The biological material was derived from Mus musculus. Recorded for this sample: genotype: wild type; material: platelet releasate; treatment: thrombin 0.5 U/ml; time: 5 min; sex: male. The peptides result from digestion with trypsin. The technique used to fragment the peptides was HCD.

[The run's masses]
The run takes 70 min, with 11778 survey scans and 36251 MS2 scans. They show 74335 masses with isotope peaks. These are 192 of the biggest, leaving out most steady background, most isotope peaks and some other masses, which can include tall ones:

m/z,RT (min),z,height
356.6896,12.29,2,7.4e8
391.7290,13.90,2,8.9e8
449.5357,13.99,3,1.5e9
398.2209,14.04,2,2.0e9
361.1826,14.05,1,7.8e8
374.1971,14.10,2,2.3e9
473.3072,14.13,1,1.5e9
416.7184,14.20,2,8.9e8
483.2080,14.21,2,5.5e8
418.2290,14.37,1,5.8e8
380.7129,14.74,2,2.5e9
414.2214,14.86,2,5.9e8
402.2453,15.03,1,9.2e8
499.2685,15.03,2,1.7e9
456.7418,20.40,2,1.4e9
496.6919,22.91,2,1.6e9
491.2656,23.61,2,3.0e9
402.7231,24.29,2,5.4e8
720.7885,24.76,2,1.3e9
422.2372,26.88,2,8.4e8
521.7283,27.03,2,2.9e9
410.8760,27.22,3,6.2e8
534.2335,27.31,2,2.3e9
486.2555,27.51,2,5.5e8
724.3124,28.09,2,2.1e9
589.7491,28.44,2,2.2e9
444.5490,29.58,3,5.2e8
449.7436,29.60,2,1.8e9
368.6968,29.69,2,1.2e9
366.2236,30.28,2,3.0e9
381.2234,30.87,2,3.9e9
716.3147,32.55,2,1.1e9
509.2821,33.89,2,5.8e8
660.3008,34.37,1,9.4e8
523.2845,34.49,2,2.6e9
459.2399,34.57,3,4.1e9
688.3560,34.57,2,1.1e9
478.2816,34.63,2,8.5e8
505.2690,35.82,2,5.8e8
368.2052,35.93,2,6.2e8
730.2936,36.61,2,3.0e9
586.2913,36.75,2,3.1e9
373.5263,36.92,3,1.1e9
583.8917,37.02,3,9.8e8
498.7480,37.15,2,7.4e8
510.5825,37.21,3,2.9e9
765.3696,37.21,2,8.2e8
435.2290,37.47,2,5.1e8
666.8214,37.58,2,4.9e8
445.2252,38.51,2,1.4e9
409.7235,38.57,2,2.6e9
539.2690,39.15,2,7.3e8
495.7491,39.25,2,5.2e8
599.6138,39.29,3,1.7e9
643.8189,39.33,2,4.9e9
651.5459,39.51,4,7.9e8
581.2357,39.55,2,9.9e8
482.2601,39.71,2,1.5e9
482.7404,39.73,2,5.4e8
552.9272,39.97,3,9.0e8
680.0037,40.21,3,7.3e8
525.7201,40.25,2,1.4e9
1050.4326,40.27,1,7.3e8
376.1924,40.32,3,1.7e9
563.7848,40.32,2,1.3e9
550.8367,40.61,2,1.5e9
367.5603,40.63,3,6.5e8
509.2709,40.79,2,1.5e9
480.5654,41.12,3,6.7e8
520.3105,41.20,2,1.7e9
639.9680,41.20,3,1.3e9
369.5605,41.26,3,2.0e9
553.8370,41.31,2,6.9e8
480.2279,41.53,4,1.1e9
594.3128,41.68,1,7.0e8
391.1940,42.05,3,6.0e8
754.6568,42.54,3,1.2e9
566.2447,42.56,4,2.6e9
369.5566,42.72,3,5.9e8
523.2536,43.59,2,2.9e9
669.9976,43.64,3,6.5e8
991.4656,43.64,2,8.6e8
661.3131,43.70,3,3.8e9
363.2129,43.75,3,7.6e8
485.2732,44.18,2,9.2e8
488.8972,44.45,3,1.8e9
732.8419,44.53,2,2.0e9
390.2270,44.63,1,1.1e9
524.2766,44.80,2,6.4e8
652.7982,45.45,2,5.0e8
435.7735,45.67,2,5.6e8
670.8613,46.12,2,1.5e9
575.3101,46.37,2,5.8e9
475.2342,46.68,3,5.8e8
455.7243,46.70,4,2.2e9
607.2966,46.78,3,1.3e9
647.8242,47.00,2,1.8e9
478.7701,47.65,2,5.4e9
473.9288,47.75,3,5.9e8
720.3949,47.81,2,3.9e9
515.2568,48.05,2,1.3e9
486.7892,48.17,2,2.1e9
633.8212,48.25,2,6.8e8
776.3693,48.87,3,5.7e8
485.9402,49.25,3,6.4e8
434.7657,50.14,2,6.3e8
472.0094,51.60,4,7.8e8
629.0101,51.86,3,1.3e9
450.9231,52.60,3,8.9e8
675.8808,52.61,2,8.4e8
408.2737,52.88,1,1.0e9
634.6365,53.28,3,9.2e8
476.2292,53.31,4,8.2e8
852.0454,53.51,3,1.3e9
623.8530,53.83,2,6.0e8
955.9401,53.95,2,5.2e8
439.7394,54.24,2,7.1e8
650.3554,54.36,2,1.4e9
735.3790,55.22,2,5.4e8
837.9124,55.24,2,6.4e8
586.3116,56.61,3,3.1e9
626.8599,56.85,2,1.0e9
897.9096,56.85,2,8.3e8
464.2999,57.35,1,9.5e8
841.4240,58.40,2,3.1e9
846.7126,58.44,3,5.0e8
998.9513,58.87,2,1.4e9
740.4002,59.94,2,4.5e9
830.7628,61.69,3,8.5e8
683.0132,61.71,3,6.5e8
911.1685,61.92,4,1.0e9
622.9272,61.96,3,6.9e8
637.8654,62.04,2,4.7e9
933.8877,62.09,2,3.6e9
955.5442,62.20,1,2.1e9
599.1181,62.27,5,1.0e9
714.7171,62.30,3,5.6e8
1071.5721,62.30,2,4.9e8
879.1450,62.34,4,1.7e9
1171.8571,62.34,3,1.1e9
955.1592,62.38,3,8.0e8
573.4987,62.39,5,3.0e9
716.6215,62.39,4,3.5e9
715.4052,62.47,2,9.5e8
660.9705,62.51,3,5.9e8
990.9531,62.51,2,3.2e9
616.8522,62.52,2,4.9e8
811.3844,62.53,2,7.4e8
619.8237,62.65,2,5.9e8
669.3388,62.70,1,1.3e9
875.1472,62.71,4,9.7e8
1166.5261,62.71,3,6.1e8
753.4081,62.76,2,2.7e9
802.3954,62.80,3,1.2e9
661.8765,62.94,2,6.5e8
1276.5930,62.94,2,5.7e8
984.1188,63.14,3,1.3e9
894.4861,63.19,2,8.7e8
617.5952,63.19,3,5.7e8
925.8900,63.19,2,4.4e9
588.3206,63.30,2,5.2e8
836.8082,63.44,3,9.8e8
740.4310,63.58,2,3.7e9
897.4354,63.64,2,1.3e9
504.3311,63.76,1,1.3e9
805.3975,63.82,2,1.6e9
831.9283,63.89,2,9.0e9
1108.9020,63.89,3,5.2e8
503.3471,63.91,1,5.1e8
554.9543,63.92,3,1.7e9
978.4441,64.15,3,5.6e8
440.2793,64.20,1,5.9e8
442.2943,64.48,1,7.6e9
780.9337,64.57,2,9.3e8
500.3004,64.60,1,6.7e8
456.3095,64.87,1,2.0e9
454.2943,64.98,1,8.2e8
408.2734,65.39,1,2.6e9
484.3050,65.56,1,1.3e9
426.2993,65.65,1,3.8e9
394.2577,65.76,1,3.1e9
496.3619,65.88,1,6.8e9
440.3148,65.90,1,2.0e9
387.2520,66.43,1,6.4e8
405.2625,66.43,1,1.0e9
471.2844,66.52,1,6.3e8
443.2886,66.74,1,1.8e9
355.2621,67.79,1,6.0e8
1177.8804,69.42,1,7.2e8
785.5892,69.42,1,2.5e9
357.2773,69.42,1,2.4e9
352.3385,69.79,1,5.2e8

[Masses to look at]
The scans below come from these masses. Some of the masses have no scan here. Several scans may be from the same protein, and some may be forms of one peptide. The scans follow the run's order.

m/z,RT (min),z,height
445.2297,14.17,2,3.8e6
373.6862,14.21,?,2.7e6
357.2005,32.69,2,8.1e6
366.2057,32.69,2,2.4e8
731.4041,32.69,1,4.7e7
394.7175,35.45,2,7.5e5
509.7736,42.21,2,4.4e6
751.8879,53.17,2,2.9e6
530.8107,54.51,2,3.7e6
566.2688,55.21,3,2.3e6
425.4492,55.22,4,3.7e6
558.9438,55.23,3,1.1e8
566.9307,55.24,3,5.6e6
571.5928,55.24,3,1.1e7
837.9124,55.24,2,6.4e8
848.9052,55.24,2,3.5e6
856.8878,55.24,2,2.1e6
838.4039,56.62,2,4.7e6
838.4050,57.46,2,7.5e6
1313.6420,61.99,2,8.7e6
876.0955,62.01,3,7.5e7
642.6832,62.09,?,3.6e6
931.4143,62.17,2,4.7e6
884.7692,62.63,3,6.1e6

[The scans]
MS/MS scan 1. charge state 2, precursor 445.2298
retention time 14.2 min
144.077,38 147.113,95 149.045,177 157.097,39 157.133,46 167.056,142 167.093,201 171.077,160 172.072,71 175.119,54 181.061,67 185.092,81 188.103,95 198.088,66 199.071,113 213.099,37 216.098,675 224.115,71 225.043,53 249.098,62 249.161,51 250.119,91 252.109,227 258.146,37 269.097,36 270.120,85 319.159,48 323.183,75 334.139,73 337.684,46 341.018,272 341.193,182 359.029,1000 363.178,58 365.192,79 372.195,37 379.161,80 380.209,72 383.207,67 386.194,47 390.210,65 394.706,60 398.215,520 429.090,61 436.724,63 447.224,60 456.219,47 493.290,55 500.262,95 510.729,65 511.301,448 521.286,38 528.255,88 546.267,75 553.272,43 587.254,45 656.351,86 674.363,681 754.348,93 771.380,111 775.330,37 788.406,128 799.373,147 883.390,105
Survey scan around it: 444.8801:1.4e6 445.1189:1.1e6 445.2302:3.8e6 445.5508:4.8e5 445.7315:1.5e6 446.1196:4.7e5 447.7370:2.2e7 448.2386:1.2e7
Suggested sequence: TNYIGH[+57.0215]K (high, 90%)
Protein: Thrombospondin-1 (Thbs1, P35441)
Peak identities: 147.113 -> y1, 188.103 -> a2, 198.088 -> b2-H2O, 199.071 -> b2-NH3, 216.098 -> b2, 224.115 -> int GH[+57.0215]-CO, 252.109 -> int GH[+57.0215], 323.183 -> y2-H2O, 337.684 -> y5^2+, 341.193 -> y2, 365.192 -> int IGH[+57.0215], 379.161 -> b3, 386.194 -> y6-NH3^2+, 394.706 -> y6^2+, 398.215 -> y3, 493.290 -> y4-H2O, 511.301 -> y4, 528.255 -> int YIGH[+57.0215], 674.363 -> y5, 771.380 -> y6-NH3, 788.406 -> y6

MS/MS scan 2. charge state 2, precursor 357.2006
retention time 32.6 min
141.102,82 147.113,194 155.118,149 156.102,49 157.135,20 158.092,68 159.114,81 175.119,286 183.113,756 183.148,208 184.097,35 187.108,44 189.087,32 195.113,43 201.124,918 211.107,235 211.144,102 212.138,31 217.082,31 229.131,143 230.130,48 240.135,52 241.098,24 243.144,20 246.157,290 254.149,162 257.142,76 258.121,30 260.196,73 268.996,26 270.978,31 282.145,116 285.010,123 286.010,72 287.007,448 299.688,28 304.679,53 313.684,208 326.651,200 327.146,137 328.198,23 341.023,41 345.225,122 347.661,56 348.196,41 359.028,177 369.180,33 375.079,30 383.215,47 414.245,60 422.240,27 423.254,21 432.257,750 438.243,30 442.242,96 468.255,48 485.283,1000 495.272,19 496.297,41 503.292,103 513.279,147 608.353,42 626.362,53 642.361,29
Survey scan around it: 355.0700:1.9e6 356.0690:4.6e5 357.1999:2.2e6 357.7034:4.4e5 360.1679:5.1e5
Suggested sequence: D[-18.0106]LASVAR (low, 60%)
Protein: Thrombospondin-1 (Thbs1, P35441) (or a close relative), if the peptide is right
Peak identities: 158.092 -> y1-NH3, 159.114 -> int SV-CO, 175.119 -> y1, 183.113 -> a2, 187.108 -> int SV, 211.107 -> b2, 229.131 -> y2-NH3, 243.144 -> y5-H2O^2+, 246.157 -> y2, 254.149 -> a3, 282.145 -> b3, 299.688 -> y6-H2O^2+, 328.198 -> y3-NH3, 345.225 -> y3, 348.196 -> precursor-H2O^2+, 369.180 -> b4, 414.245 -> y4-H2O, 432.257 -> y4, 485.283 -> y5-H2O, 503.292 -> y5

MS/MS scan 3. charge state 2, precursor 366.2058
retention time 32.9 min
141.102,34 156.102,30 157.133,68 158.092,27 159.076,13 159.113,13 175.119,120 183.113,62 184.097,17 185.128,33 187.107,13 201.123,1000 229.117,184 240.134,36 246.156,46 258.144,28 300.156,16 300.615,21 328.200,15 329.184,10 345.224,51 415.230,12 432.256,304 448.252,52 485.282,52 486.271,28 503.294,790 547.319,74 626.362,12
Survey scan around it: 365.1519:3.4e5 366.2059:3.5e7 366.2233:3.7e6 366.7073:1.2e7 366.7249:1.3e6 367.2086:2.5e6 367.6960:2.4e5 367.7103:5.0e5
Suggested sequence: DLASVAR (high, 95%)
Protein: Thrombospondin-1 (Thbs1, P35441) (or a close relative)
Peak identities: 157.133 -> int LA-CO, 158.092 -> y1-NH3, 159.076 -> int AS, 159.113 -> int SV-CO, 175.119 -> y1, 185.128 -> int LA, 187.107 -> int SV, 201.123 -> a2, 229.117 -> b2, 240.134 -> int ASV-H2O, 246.156 -> y2, 258.144 -> int ASV, 300.156 -> b3, 328.200 -> y3-NH3, 329.184 -> int ASVA, 345.224 -> y3, 415.230 -> y4-NH3, 432.256 -> y4, 485.282 -> y5-H2O, 486.271 -> y5-NH3, 503.294 -> y5

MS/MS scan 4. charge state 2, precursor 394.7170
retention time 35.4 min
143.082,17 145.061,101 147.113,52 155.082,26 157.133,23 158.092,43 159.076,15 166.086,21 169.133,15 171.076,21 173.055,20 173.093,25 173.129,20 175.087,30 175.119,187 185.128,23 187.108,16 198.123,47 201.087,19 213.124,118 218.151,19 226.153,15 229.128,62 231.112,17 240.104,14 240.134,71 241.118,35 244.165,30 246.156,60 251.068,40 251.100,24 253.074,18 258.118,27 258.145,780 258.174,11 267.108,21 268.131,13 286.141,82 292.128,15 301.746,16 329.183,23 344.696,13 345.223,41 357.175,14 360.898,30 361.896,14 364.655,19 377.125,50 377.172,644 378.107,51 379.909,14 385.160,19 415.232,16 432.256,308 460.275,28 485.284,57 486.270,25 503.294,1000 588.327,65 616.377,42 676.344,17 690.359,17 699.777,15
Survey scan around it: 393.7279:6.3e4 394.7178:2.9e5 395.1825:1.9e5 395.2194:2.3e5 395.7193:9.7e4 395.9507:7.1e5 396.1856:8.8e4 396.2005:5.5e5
Relative to scan 3, the neutral mass is about 57.02 Da heavier. Shared peaks include that scan's y1, y2, y3, y4 and y5. Shifted by that mass: that scan's b2 to 286.141, b3 to 357.175.
Suggested sequence: [+57.0215]-DLASVAR (moderate, 75%); D[+57.0215]LASVAR (very low, 10%)
Positional isomers that this scan does not fully resolve.
Protein: Thrombospondin-1 (Thbs1, P35441) (or a close relative)
Peak identities for the leading candidate: 145.061 -> a1, 157.133 -> int LA-CO, 158.092 -> y1-NH3, 159.076 -> int AS, 173.055 -> b1, 175.119 -> y1, 185.128 -> int LA, 187.108 -> int SV, 229.128 -> y2-NH3, 246.156 -> y2, 258.145 -> a2, 268.131 -> b2-H2O, 286.141 -> b2, 329.183 -> a3, 345.223 -> y3, 357.175 -> b3, 415.232 -> y4-NH3, 432.256 -> y4, 485.284 -> y5-H2O, 486.270 -> y5-NH3, 503.294 -> y5, 616.377 -> y6

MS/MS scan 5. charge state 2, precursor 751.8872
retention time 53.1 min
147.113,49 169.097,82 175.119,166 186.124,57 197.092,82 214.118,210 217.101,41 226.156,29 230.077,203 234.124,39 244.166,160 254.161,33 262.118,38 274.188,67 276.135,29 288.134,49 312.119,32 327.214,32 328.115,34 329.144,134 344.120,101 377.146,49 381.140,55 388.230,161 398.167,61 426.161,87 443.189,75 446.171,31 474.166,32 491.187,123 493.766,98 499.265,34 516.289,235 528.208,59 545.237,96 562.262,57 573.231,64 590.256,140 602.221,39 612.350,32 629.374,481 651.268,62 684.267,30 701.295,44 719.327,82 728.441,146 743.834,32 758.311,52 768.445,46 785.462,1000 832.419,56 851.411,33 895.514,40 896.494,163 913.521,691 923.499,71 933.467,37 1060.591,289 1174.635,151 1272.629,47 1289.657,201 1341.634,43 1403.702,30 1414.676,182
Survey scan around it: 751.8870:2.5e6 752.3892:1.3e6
Suggested sequence: VNDNFQGVLQNVR (very high, 99%)
Protein: Thrombospondin-1 (Thbs1, P35441)
Peak identities: 175.119 -> y1, 186.124 -> a2, 197.092 -> b2-NH3, 214.118 -> b2, 230.077 -> int ND, 234.124 -> int NF-CO, 262.118 -> int NF, 274.188 -> y2, 276.135 -> int FQ, 312.119 -> b3-NH3, 329.144 -> b3, 344.120 -> int NDN, 377.146 -> int DNF, 388.230 -> y3, 426.161 -> b4-NH3, 443.189 -> b4, 491.187 -> int NDNF, 499.265 -> y4-NH3, 516.289 -> y4, 562.262 -> a5, 573.231 -> b5-NH3, 590.256 -> b5, 612.350 -> y5-NH3, 629.374 -> y5, 701.295 -> b6-NH3, 728.441 -> y6, 758.311 -> b7-NH3, 785.462 -> y7, 896.494 -> y8-NH3, 913.521 -> y8, 1060.591 -> y9, 1174.635 -> y10, 1272.629 -> y11-NH3, 1289.657 -> y11, 1403.702 -> y12

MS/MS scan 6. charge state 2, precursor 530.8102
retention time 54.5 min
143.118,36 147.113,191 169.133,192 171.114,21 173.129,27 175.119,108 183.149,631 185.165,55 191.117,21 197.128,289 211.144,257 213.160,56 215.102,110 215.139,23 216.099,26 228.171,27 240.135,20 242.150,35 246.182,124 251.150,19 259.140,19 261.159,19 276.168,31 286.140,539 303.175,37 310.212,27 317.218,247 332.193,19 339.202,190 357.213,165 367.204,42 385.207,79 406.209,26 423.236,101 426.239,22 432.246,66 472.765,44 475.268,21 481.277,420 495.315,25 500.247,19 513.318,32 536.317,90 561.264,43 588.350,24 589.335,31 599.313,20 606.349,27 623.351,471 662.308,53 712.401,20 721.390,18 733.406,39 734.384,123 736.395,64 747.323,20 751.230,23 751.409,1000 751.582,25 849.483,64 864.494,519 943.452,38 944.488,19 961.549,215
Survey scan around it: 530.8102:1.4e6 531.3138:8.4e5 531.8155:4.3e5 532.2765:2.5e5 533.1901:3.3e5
Suggested sequence: VPIQSIFTR (very high, 99%)
Protein: Thrombospondin-1 (Thbs1, P35441)
Peak identities: 169.133 -> a2, 175.119 -> y1, 183.149 -> int PI-CO, 197.128 -> b2, 211.144 -> int PI, 216.099 -> int QS, 242.150 -> int IQ, 259.140 -> y2-NH3, 261.159 -> int IF, 276.168 -> y2, 303.175 -> y5-H2O^2+, 310.212 -> b3, 339.202 -> int PIQ, 367.204 -> y6-H2O^2+, 406.209 -> y3-NH3, 423.236 -> y3, 472.765 -> y8-NH3^2+, 481.277 -> y8^2+, 536.317 -> y4, 623.351 -> y5, 733.406 -> y6-H2O, 734.384 -> y6-NH3, 751.409 -> y6, 864.494 -> y7, 961.549 -> y8

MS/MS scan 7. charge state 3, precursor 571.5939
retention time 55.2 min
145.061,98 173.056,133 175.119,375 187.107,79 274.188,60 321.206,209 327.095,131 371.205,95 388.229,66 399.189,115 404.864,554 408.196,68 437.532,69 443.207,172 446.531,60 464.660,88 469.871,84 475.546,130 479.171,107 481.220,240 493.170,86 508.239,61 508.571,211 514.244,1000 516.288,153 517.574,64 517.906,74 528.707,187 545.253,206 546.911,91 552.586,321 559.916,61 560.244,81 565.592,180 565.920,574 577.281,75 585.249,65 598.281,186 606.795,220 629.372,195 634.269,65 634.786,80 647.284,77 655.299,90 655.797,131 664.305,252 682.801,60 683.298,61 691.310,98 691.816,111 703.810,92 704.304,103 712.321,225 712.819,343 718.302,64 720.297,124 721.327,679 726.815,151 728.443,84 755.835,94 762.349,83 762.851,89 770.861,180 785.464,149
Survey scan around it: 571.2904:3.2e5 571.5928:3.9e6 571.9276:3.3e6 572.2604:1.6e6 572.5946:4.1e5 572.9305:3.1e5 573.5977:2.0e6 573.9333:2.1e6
Relative to scan 5, this peptide measures about 210.00 Da heavier. Shared peaks include scan 5's y1, y2, y3, y4, y5, y6 and y7.
Suggested sequence: GDVNDNFQGVLQNVR, carrying a calcium ion in place of two protons (+37.947 Da) at an undetermined site (high, 90%)
Protein: Thrombospondin-1 (Thbs1, P35441)
Peak identities: 145.061 -> a2, 173.056 -> b2, 175.119 -> y1, 274.188 -> y2, 371.205 -> y3-NH3, 388.229 -> y3, 481.220 -> y12^3+, 514.244 -> y13^3+, 516.288 -> y4, 552.586 -> y14^3+, 565.592 -> precursor-H2O^3+, 565.920 -> precursor-NH3^3+, 629.372 -> y5, 655.299 -> y11-H2O^2+, 655.797 -> y11-NH3^2+, 664.305 -> y11^2+, 712.321 -> y12-H2O^2+, 712.819 -> y12-NH3^2+, 721.327 -> y12^2+, 728.443 -> y6, 762.349 -> y13-NH3^2+, 762.851 -> y13-NH3^2+ iso1, 770.861 -> y13^2+, 785.464 -> y7

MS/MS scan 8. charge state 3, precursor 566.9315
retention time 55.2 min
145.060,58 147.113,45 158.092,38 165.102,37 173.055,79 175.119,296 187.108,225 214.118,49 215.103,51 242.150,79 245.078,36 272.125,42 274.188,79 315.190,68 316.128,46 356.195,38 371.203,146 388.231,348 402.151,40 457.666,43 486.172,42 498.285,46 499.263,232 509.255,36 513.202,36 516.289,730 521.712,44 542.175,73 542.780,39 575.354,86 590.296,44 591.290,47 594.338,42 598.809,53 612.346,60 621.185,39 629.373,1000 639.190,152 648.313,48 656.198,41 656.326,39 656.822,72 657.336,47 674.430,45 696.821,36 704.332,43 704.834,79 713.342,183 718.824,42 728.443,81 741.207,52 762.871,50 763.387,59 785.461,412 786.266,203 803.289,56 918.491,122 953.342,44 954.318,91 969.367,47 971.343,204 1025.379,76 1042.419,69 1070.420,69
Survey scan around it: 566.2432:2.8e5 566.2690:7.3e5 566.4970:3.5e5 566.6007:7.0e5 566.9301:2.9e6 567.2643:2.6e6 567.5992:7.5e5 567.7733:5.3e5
Against scan 7, the neutral mass is about 13.99 Da lighter. Shared peaks include scan 7's b2, y1, y2, y3, y4, y5, y6 and y7.
Suggested sequence: GDVNDNFQGVLQNVR and an aluminium ion in place of three protons (+23.958 Da), position not fixed by the fragments (high, 90%)
Protein: Thrombospondin-1 (Thbs1, P35441)
Peak identities: 145.060 -> a2, 158.092 -> y1-NH3, 173.055 -> b2, 175.119 -> y1, 187.108 -> int DV-CO, 214.118 -> int VN, 215.103 -> int DV, 242.150 -> int LQ, 272.125 -> b3, 274.188 -> y2, 315.190 -> y5^2+, 356.195 -> int LQN, 371.203 -> y3-NH3, 388.231 -> y3, 499.263 -> y4-NH3, 516.289 -> y4, 612.346 -> y5-NH3, 621.185 -> b6-H2O, 629.373 -> y5, 639.190 -> b6, 648.313 -> y11-H2O^2+, 728.443 -> y6, 785.461 -> y7, 786.266 -> b7, 953.342 -> b9-H2O, 954.318 -> b9-NH3, 971.343 -> b9, 1042.419 -> a10, 1070.420 -> b10

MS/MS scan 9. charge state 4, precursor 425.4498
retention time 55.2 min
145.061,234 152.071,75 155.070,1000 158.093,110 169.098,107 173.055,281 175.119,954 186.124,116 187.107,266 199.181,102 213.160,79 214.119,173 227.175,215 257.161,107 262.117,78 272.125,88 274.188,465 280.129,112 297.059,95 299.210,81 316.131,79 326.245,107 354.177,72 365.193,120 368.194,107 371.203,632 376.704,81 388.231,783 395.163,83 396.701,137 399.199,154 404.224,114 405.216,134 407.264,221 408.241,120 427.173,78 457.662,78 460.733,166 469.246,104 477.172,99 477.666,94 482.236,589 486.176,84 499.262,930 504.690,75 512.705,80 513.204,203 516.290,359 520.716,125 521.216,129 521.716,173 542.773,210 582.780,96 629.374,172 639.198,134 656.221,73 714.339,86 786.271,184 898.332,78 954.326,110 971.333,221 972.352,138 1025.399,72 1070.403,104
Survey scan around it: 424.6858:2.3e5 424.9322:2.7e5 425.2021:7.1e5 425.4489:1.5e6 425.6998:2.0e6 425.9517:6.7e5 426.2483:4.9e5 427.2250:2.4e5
The same neutral mass as scan 8, at another charge and at about the same time. The peaks in common include that scan's b7, b9, b10, y1, y2, y3, y4 and y5.
Suggested sequence: GDVNDNFQGVLQNVR plus an aluminium ion in place of three protons (+23.958 Da), site not determined (high, 90%)
Protein: Thrombospondin-1 (Thbs1, P35441)
Peak identities: 145.061 -> a2, 158.093 -> y1-NH3, 173.055 -> b2, 175.119 -> y1, 186.124 -> int VN-CO, 213.160 -> int VL, 214.119 -> int VN, 257.161 -> y2-NH3, 262.117 -> int NF, 272.125 -> b3, 274.188 -> y2, 371.203 -> y3-NH3, 388.231 -> y3, 499.262 -> y4-NH3, 516.290 -> y4, 629.374 -> y5, 639.198 -> b6, 714.339 -> y12^2+, 786.271 -> b7, 954.326 -> b9-NH3, 971.333 -> b9, 1070.403 -> b10

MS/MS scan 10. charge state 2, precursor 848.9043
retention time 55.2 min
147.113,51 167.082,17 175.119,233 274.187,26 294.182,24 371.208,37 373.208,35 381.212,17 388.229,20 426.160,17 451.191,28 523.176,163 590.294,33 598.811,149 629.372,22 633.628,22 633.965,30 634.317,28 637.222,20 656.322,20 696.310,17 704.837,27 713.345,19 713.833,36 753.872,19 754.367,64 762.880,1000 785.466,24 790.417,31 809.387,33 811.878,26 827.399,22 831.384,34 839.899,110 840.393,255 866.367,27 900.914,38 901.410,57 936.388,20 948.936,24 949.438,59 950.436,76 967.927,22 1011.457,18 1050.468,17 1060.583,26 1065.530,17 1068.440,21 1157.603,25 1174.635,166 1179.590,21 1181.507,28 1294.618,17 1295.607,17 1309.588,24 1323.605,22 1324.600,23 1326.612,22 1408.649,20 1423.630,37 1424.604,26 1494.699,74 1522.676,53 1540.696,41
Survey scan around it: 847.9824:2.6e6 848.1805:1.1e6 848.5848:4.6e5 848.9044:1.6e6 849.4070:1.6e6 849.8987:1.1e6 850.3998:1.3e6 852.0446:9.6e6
Suggested sequence: none found

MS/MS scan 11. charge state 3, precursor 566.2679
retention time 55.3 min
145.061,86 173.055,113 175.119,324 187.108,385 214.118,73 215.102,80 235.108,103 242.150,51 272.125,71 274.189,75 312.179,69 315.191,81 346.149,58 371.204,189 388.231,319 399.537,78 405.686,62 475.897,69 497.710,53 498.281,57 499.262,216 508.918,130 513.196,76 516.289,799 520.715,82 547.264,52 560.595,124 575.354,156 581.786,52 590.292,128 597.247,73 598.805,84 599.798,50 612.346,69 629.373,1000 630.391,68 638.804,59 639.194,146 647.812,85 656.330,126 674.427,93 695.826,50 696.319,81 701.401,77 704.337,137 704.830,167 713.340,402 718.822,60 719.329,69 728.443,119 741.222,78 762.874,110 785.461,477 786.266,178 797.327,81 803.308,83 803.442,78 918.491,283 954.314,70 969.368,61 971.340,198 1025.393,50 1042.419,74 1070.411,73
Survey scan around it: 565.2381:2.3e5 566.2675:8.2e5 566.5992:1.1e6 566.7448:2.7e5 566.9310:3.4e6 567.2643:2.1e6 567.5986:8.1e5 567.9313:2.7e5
Compared with scan 9, the neutral mass is about 1.99 Da lighter. Recurring here: that scan's b2, b3, y1, y2, y3, y4 and y5. Moved by the same mass, divided by the ion's charge: scan 9's y12^2+ to 713.340.
Suggested sequence: GDVNDNFQGVLQNVR, carrying a sodium ion in place of a proton (+21.982 Da) at an undetermined site (high, 90%)
Protein: Thrombospondin-1 (Thbs1, P35441)
Peak identities: 145.061 -> a2, 173.055 -> b2, 175.119 -> y1, 187.108 -> int DV-CO, 214.118 -> int VN, 215.102 -> int DV, 242.150 -> int LQ, 272.125 -> b3, 274.189 -> y2, 315.191 -> y5^2+, 371.204 -> y3-NH3, 388.231 -> y3, 475.897 -> y12^3+, 498.281 -> y4-H2O, 499.262 -> y4-NH3, 516.289 -> y4, 547.264 -> y14^3+, 560.595 -> precursor-NH3^3+, 612.346 -> y5-NH3, 629.373 -> y5, 647.812 -> y11-NH3^2+, 656.330 -> y11^2+, 704.337 -> y12-H2O^2+, 704.830 -> y12-NH3^2+, 713.340 -> y12^2+, 728.443 -> y6, 762.874 -> y13^2+, 785.461 -> y7, 969.368 -> b9

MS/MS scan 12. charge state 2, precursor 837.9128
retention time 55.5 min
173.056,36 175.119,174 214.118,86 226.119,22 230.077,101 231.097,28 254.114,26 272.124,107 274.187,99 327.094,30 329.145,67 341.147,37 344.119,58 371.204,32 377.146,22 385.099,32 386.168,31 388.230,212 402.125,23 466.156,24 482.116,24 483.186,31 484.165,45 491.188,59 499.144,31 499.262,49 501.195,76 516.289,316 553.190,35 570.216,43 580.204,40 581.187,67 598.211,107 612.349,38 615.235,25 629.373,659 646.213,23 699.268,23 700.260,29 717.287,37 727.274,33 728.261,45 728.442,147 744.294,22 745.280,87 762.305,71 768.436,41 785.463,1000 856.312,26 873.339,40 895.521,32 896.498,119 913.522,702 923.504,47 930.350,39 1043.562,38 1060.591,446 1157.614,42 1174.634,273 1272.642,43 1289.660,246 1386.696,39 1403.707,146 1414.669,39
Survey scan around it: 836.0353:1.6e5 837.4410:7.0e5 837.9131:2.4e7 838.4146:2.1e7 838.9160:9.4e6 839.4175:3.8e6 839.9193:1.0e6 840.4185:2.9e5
Against scan 11, the neutral mass is about 21.97 Da lighter. Shared peaks include that scan's b3, y1, y2, y3, y4, y5, y6 and y7.
Suggested sequence: GDVNDNFQGVLQNVR (very high, 99%)
Protein: Thrombospondin-1 (Thbs1, P35441)
Peak identities: 173.056 -> b2, 175.119 -> y1, 214.118 -> int VN, 230.077 -> int ND, 254.114 -> b3-H2O, 272.124 -> b3, 274.187 -> y2, 329.145 -> int DVN, 344.119 -> int NDN, 371.204 -> y3-NH3, 377.146 -> int DNF, 386.168 -> b4, 388.230 -> y3, 483.186 -> b5-H2O, 484.165 -> b5-NH3, 491.188 -> int NDNF, 499.262 -> y4-NH3, 501.195 -> b5, 516.289 -> y4, 598.211 -> b6-NH3, 612.349 -> y5-NH3, 615.235 -> b6, 629.373 -> y5, 728.442 -> y6, 744.294 -> b7-H2O, 745.280 -> b7-NH3, 762.305 -> b7, 768.436 -> y7-NH3, 785.463 -> y7, 873.339 -> b8-NH3, 896.498 -> y8-NH3, 913.522 -> y8, 1043.562 -> y9-NH3, 1060.591 -> y9, 1157.614 -> y10-NH3, 1174.634 -> y10, 1272.642 -> y11-NH3, 1289.660 -> y11, 1403.707 -> y12

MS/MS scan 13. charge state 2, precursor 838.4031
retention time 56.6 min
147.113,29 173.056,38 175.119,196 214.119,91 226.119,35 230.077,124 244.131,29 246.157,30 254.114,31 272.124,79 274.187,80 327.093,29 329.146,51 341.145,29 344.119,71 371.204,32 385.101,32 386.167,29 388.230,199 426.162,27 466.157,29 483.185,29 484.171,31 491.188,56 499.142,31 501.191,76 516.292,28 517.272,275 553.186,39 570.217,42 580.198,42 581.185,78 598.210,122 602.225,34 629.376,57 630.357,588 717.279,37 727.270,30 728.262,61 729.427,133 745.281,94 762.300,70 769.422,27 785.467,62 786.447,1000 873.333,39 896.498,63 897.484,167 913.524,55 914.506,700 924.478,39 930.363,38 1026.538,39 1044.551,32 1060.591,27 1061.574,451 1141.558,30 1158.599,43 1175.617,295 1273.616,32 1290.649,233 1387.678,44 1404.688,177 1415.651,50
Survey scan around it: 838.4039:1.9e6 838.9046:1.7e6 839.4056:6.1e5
Against scan 12, this peptide measures about 0.98 Da heavier. Recurring here: that scan's b2, b3, b4, b5, b7, y1, y2 and y3. Moved by the same mass: scan 12's y4 to 517.272, y5 to 630.357, y6 to 729.427, y7 to 786.447, y8 to 914.506.
Suggested sequence: GDVNDNFQGVLQ[+0.9840]NVR (very high, 98%)
Protein: Thrombospondin-1 (Thbs1, P35441)
Peak identities: 173.056 -> b2, 175.119 -> y1, 214.119 -> int VN, 230.077 -> int ND, 244.131 -> a3, 254.114 -> b3-H2O, 272.124 -> b3, 274.187 -> y2, 329.146 -> int DVN, 344.119 -> int NDN, 371.204 -> y3-NH3, 386.167 -> b4, 388.230 -> y3, 483.185 -> b5-H2O, 484.171 -> b5-NH3, 491.188 -> int NDNF, 501.191 -> b5, 517.272 -> y4, 598.210 -> b6-NH3, 630.357 -> y5, 729.427 -> y6, 745.281 -> b7-NH3, 762.300 -> b7, 769.422 -> y7-NH3, 786.447 -> y7, 873.333 -> b8-NH3, 897.484 -> y8-NH3, 914.506 -> y8, 930.363 -> b9-NH3, 1044.551 -> y9-NH3, 1061.574 -> y9, 1158.599 -> y10-NH3, 1175.617 -> y10, 1273.616 -> y11-NH3, 1290.649 -> y11, 1404.688 -> y12

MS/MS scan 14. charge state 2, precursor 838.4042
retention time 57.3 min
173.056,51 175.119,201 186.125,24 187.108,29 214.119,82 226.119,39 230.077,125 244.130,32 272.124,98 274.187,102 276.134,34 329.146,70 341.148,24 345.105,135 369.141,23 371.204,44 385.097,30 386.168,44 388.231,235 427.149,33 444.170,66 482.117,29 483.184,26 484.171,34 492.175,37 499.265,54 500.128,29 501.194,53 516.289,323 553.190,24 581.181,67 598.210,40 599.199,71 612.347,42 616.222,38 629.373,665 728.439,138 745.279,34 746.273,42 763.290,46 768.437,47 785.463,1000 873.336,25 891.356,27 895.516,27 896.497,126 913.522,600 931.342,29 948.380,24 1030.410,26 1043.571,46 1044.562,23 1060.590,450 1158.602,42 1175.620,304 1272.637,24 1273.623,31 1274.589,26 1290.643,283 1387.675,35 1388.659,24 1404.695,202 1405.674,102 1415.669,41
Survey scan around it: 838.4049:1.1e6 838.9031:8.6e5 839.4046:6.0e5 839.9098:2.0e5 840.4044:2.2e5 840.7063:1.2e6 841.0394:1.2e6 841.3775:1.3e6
Same precursor as scan 13. A modification may sit on another residue here, which would move the fragments between the two sites. Recurring here: that scan's b4, b5, y1, y2, y3, y10, y11 and y12.
Suggested sequence: GDVNDN[+0.9840]FQGVLQNVR (very high, 99%)
Protein: Thrombospondin-1 (Thbs1, P35441)
Peak identities: 173.056 -> b2, 175.119 -> y1, 186.125 -> int VN-CO, 214.119 -> int VN, 230.077 -> int ND, 244.130 -> a3, 272.124 -> b3, 274.187 -> y2, 276.134 -> int FQ, 329.146 -> int DVN, 345.105 -> int NDN[+0.9840], 369.141 -> b4-NH3, 371.204 -> y3-NH3, 386.168 -> b4, 388.231 -> y3, 444.170 -> int DVND, 483.184 -> b5-H2O, 484.171 -> b5-NH3, 492.175 -> int NDN[+0.9840]F, 499.265 -> y4-NH3, 501.194 -> b5, 516.289 -> y4, 598.210 -> b6-H2O, 599.199 -> b6-NH3, 612.347 -> y5-NH3, 616.222 -> b6, 629.373 -> y5, 728.439 -> y6, 745.279 -> b7-H2O, 763.290 -> b7, 768.437 -> y7-NH3, 785.463 -> y7, 873.336 -> b8-H2O, 891.356 -> b8, 896.497 -> y8-NH3, 913.522 -> y8, 931.342 -> b9-NH3, 1030.410 -> b10-NH3, 1043.571 -> y9-NH3, 1060.590 -> y9, 1175.620 -> y10, 1272.637 -> y11-H2O, 1273.623 -> y11-NH3, 1290.643 -> y11, 1404.695 -> y12

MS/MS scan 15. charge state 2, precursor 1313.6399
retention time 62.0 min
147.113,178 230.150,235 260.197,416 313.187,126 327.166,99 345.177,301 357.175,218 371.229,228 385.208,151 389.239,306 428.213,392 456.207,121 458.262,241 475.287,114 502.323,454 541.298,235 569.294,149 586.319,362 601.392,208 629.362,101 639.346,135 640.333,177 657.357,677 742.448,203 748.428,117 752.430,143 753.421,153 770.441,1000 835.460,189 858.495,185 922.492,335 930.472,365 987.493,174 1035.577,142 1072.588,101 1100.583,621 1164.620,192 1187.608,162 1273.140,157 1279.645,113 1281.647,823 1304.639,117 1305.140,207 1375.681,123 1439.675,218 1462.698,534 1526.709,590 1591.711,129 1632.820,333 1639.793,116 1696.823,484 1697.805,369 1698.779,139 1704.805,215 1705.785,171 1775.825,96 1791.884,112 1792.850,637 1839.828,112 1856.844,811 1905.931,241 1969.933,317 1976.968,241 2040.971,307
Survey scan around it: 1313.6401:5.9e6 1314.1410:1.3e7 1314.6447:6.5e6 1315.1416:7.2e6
Suggested sequence: TKDLQAIC[+57.0215]GLSC[+57.0215]DELSSM[+15.9949]VLELK (very high, 99%)
Protein: Thrombospondin-1 (Thbs1, P35441)
Peak identities: 147.113 -> y1, 230.150 -> b2, 260.197 -> y2, 313.187 -> int LQA, 327.166 -> b3-H2O, 345.177 -> b3, 357.175 -> int DLQ, 371.229 -> y3-H2O, 389.239 -> y3, 428.213 -> int DLQA, 458.262 -> b4, 502.323 -> y4, 569.294 -> b5-NH3, 586.319 -> b5, 601.392 -> y5, 629.362 -> a6, 639.346 -> b6-H2O, 657.357 -> b6, 742.448 -> a7, 748.428 -> y6, 752.430 -> b7-H2O, 753.421 -> b7-NH3, 770.441 -> b7, 835.460 -> y7, 858.495 -> y8-CH4SO, 922.492 -> y8, 930.472 -> b8, 987.493 -> b9, 1035.577 -> y9, 1072.588 -> a10, 1100.583 -> b10, 1164.620 -> y10, 1187.608 -> b11, 1279.645 -> y11, 1281.647 -> precursor-CH4SO^2+, 1304.639 -> precursor-H2O^2+, 1305.140 -> precursor-NH3^2+, 1375.681 -> y12-CH4SO, 1439.675 -> y12, 1526.709 -> y13, 1591.711 -> b14, 1632.820 -> y15-CH4SO, 1639.793 -> y14, 1696.823 -> y15, 1704.805 -> b15, 1792.850 -> y16-CH4SO, 1839.828 -> y16-NH3, 1856.844 -> y16, 1905.931 -> y17-CH4SO, 1969.933 -> y17, 1976.968 -> y18-CH4SO, 2040.971 -> y18

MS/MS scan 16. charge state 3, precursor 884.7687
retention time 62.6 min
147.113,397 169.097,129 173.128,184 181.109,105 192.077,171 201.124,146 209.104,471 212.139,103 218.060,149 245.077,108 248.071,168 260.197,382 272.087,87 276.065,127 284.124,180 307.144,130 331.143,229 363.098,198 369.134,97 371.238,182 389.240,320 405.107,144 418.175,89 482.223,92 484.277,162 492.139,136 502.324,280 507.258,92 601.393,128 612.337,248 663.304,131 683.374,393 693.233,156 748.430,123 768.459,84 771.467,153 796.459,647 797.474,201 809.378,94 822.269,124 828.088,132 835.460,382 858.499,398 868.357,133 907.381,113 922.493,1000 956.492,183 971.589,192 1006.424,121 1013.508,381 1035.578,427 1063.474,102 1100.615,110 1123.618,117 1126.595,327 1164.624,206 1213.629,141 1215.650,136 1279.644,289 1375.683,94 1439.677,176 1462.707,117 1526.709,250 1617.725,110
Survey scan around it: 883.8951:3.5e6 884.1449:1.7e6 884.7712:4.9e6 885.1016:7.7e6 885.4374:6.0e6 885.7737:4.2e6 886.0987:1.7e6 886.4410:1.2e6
Relative to scan 15, the neutral mass is about 26.02 Da heavier. Shared peaks include that scan's y6, y7, y8, y9, y10, y11, y12 and y13. Moved by the same mass: scan 15's b4 to 484.277, b5 to 612.337, b6 to 683.374, b7 to 796.459, b8 to 956.492.
Suggested sequence: [+26.0157]-TKDLQAIC[+57.0215]GLSC[+57.0215]DELSSM[+15.9949]VLELK (moderate, 65%)
Protein: Thrombospondin-1 (Thbs1, P35441), if the peptide is right
Peak identities: 147.113 -> y1, 173.128 -> int LS-CO, 201.124 -> int LS, 218.060 -> int C[+57.0215]G, 245.077 -> int DE, 248.071 -> int SC[+57.0215], 260.197 -> y2, 276.065 -> int C[+57.0215]D, 331.143 -> int IC[+57.0215]G, 363.098 -> int SC[+57.0215]D, 389.240 -> y3, 405.107 -> int C[+57.0215]DE, 418.175 -> int C[+57.0215]GLS, 484.277 -> b4, 492.139 -> int SC[+57.0215]DE, 502.324 -> y4, 507.258 -> b9^2+, 601.393 -> y5, 612.337 -> b5, 683.374 -> b6, 748.430 -> y6, 768.459 -> a7, 771.467 -> y7-CH4SO, 796.459 -> b7, 835.460 -> y7, 858.499 -> y8-CH4SO, 922.493 -> y8, 956.492 -> b8, 1013.508 -> b9, 1035.578 -> y9, 1100.615 -> y10-CH4SO, 1126.595 -> b10, 1164.624 -> y10, 1213.629 -> b11, 1215.650 -> y11-CH4SO, 1279.644 -> y11, 1375.683 -> y12-CH4SO, 1439.677 -> y12, 1462.707 -> y13-CH4SO, 1526.709 -> y13, 1617.725 -> b14

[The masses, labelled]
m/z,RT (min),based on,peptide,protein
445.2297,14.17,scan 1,TNYIGH[+57.0215]K,Thbs1
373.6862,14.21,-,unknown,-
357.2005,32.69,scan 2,D[-18.0106]LASVAR (uncertain),"Thbs1 (or a close relative), if the peptide is right"
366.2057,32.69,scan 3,DLASVAR,Thbs1 (or a close relative)
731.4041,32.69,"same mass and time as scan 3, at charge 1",DLASVAR,Thbs1 (or a close relative)
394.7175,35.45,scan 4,[+57.0215]-DLASVAR (site uncertain),Thbs1 (or a close relative)
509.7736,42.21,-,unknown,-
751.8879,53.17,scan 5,VNDNFQGVLQNVR,Thbs1
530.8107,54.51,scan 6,VPIQSIFTR,Thbs1
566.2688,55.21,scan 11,"GDVNDNFQGVLQNVR plus a sodium ion in place of a proton (+21.982 Da), site not determined",Thbs1
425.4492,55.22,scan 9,"GDVNDNFQGVLQNVR plus an aluminium ion in place of three protons (+23.958 Da), site not determined",Thbs1
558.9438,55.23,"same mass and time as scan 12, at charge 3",GDVNDNFQGVLQNVR,Thbs1
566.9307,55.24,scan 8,"GDVNDNFQGVLQNVR plus an aluminium ion in place of three protons (+23.958 Da), site not determined",Thbs1
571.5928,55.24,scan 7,"GDVNDNFQGVLQNVR plus a calcium ion in place of two protons (+37.947 Da), site not determined",Thbs1
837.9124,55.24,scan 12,GDVNDNFQGVLQNVR,Thbs1
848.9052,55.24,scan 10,unknown,-
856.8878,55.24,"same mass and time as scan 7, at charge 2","GDVNDNFQGVLQNVR and a calcium ion in place of two protons (+37.947 Da), position not fixed by the fragments",Thbs1
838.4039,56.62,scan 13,GDVNDNFQGVLQ[+0.9840]NVR,Thbs1
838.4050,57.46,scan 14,GDVNDN[+0.9840]FQGVLQNVR,Thbs1
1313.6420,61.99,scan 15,TKDLQAIC[+57.0215]GLSC[+57.0215]DELSSM[+15.9949]VLELK,Thbs1
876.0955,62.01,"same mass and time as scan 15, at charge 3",TKDLQAIC[+57.0215]GLSC[+57.0215]DELSSM[+15.9949]VLELK,Thbs1
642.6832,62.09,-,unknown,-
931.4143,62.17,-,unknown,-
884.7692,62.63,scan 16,[+26.0157]-TKDLQAIC[+57.0215]GLSC[+57.0215]DELSSM[+15.9949]VLELK (uncertain),"Thbs1, if the peptide is right"

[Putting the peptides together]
- Scans 1, 3, 4, 5, 6, 7, 8, 9, 11, 12, 13, 14 and 15: 6 peptides of Thrombospondin-1 (Thbs1, P35441). These scans cover residues 181-196, 202-216 and 256-285 of its 1170 residues. 1 of the peptides could also come from a close relative. Scans 2 and 16 may belong here too.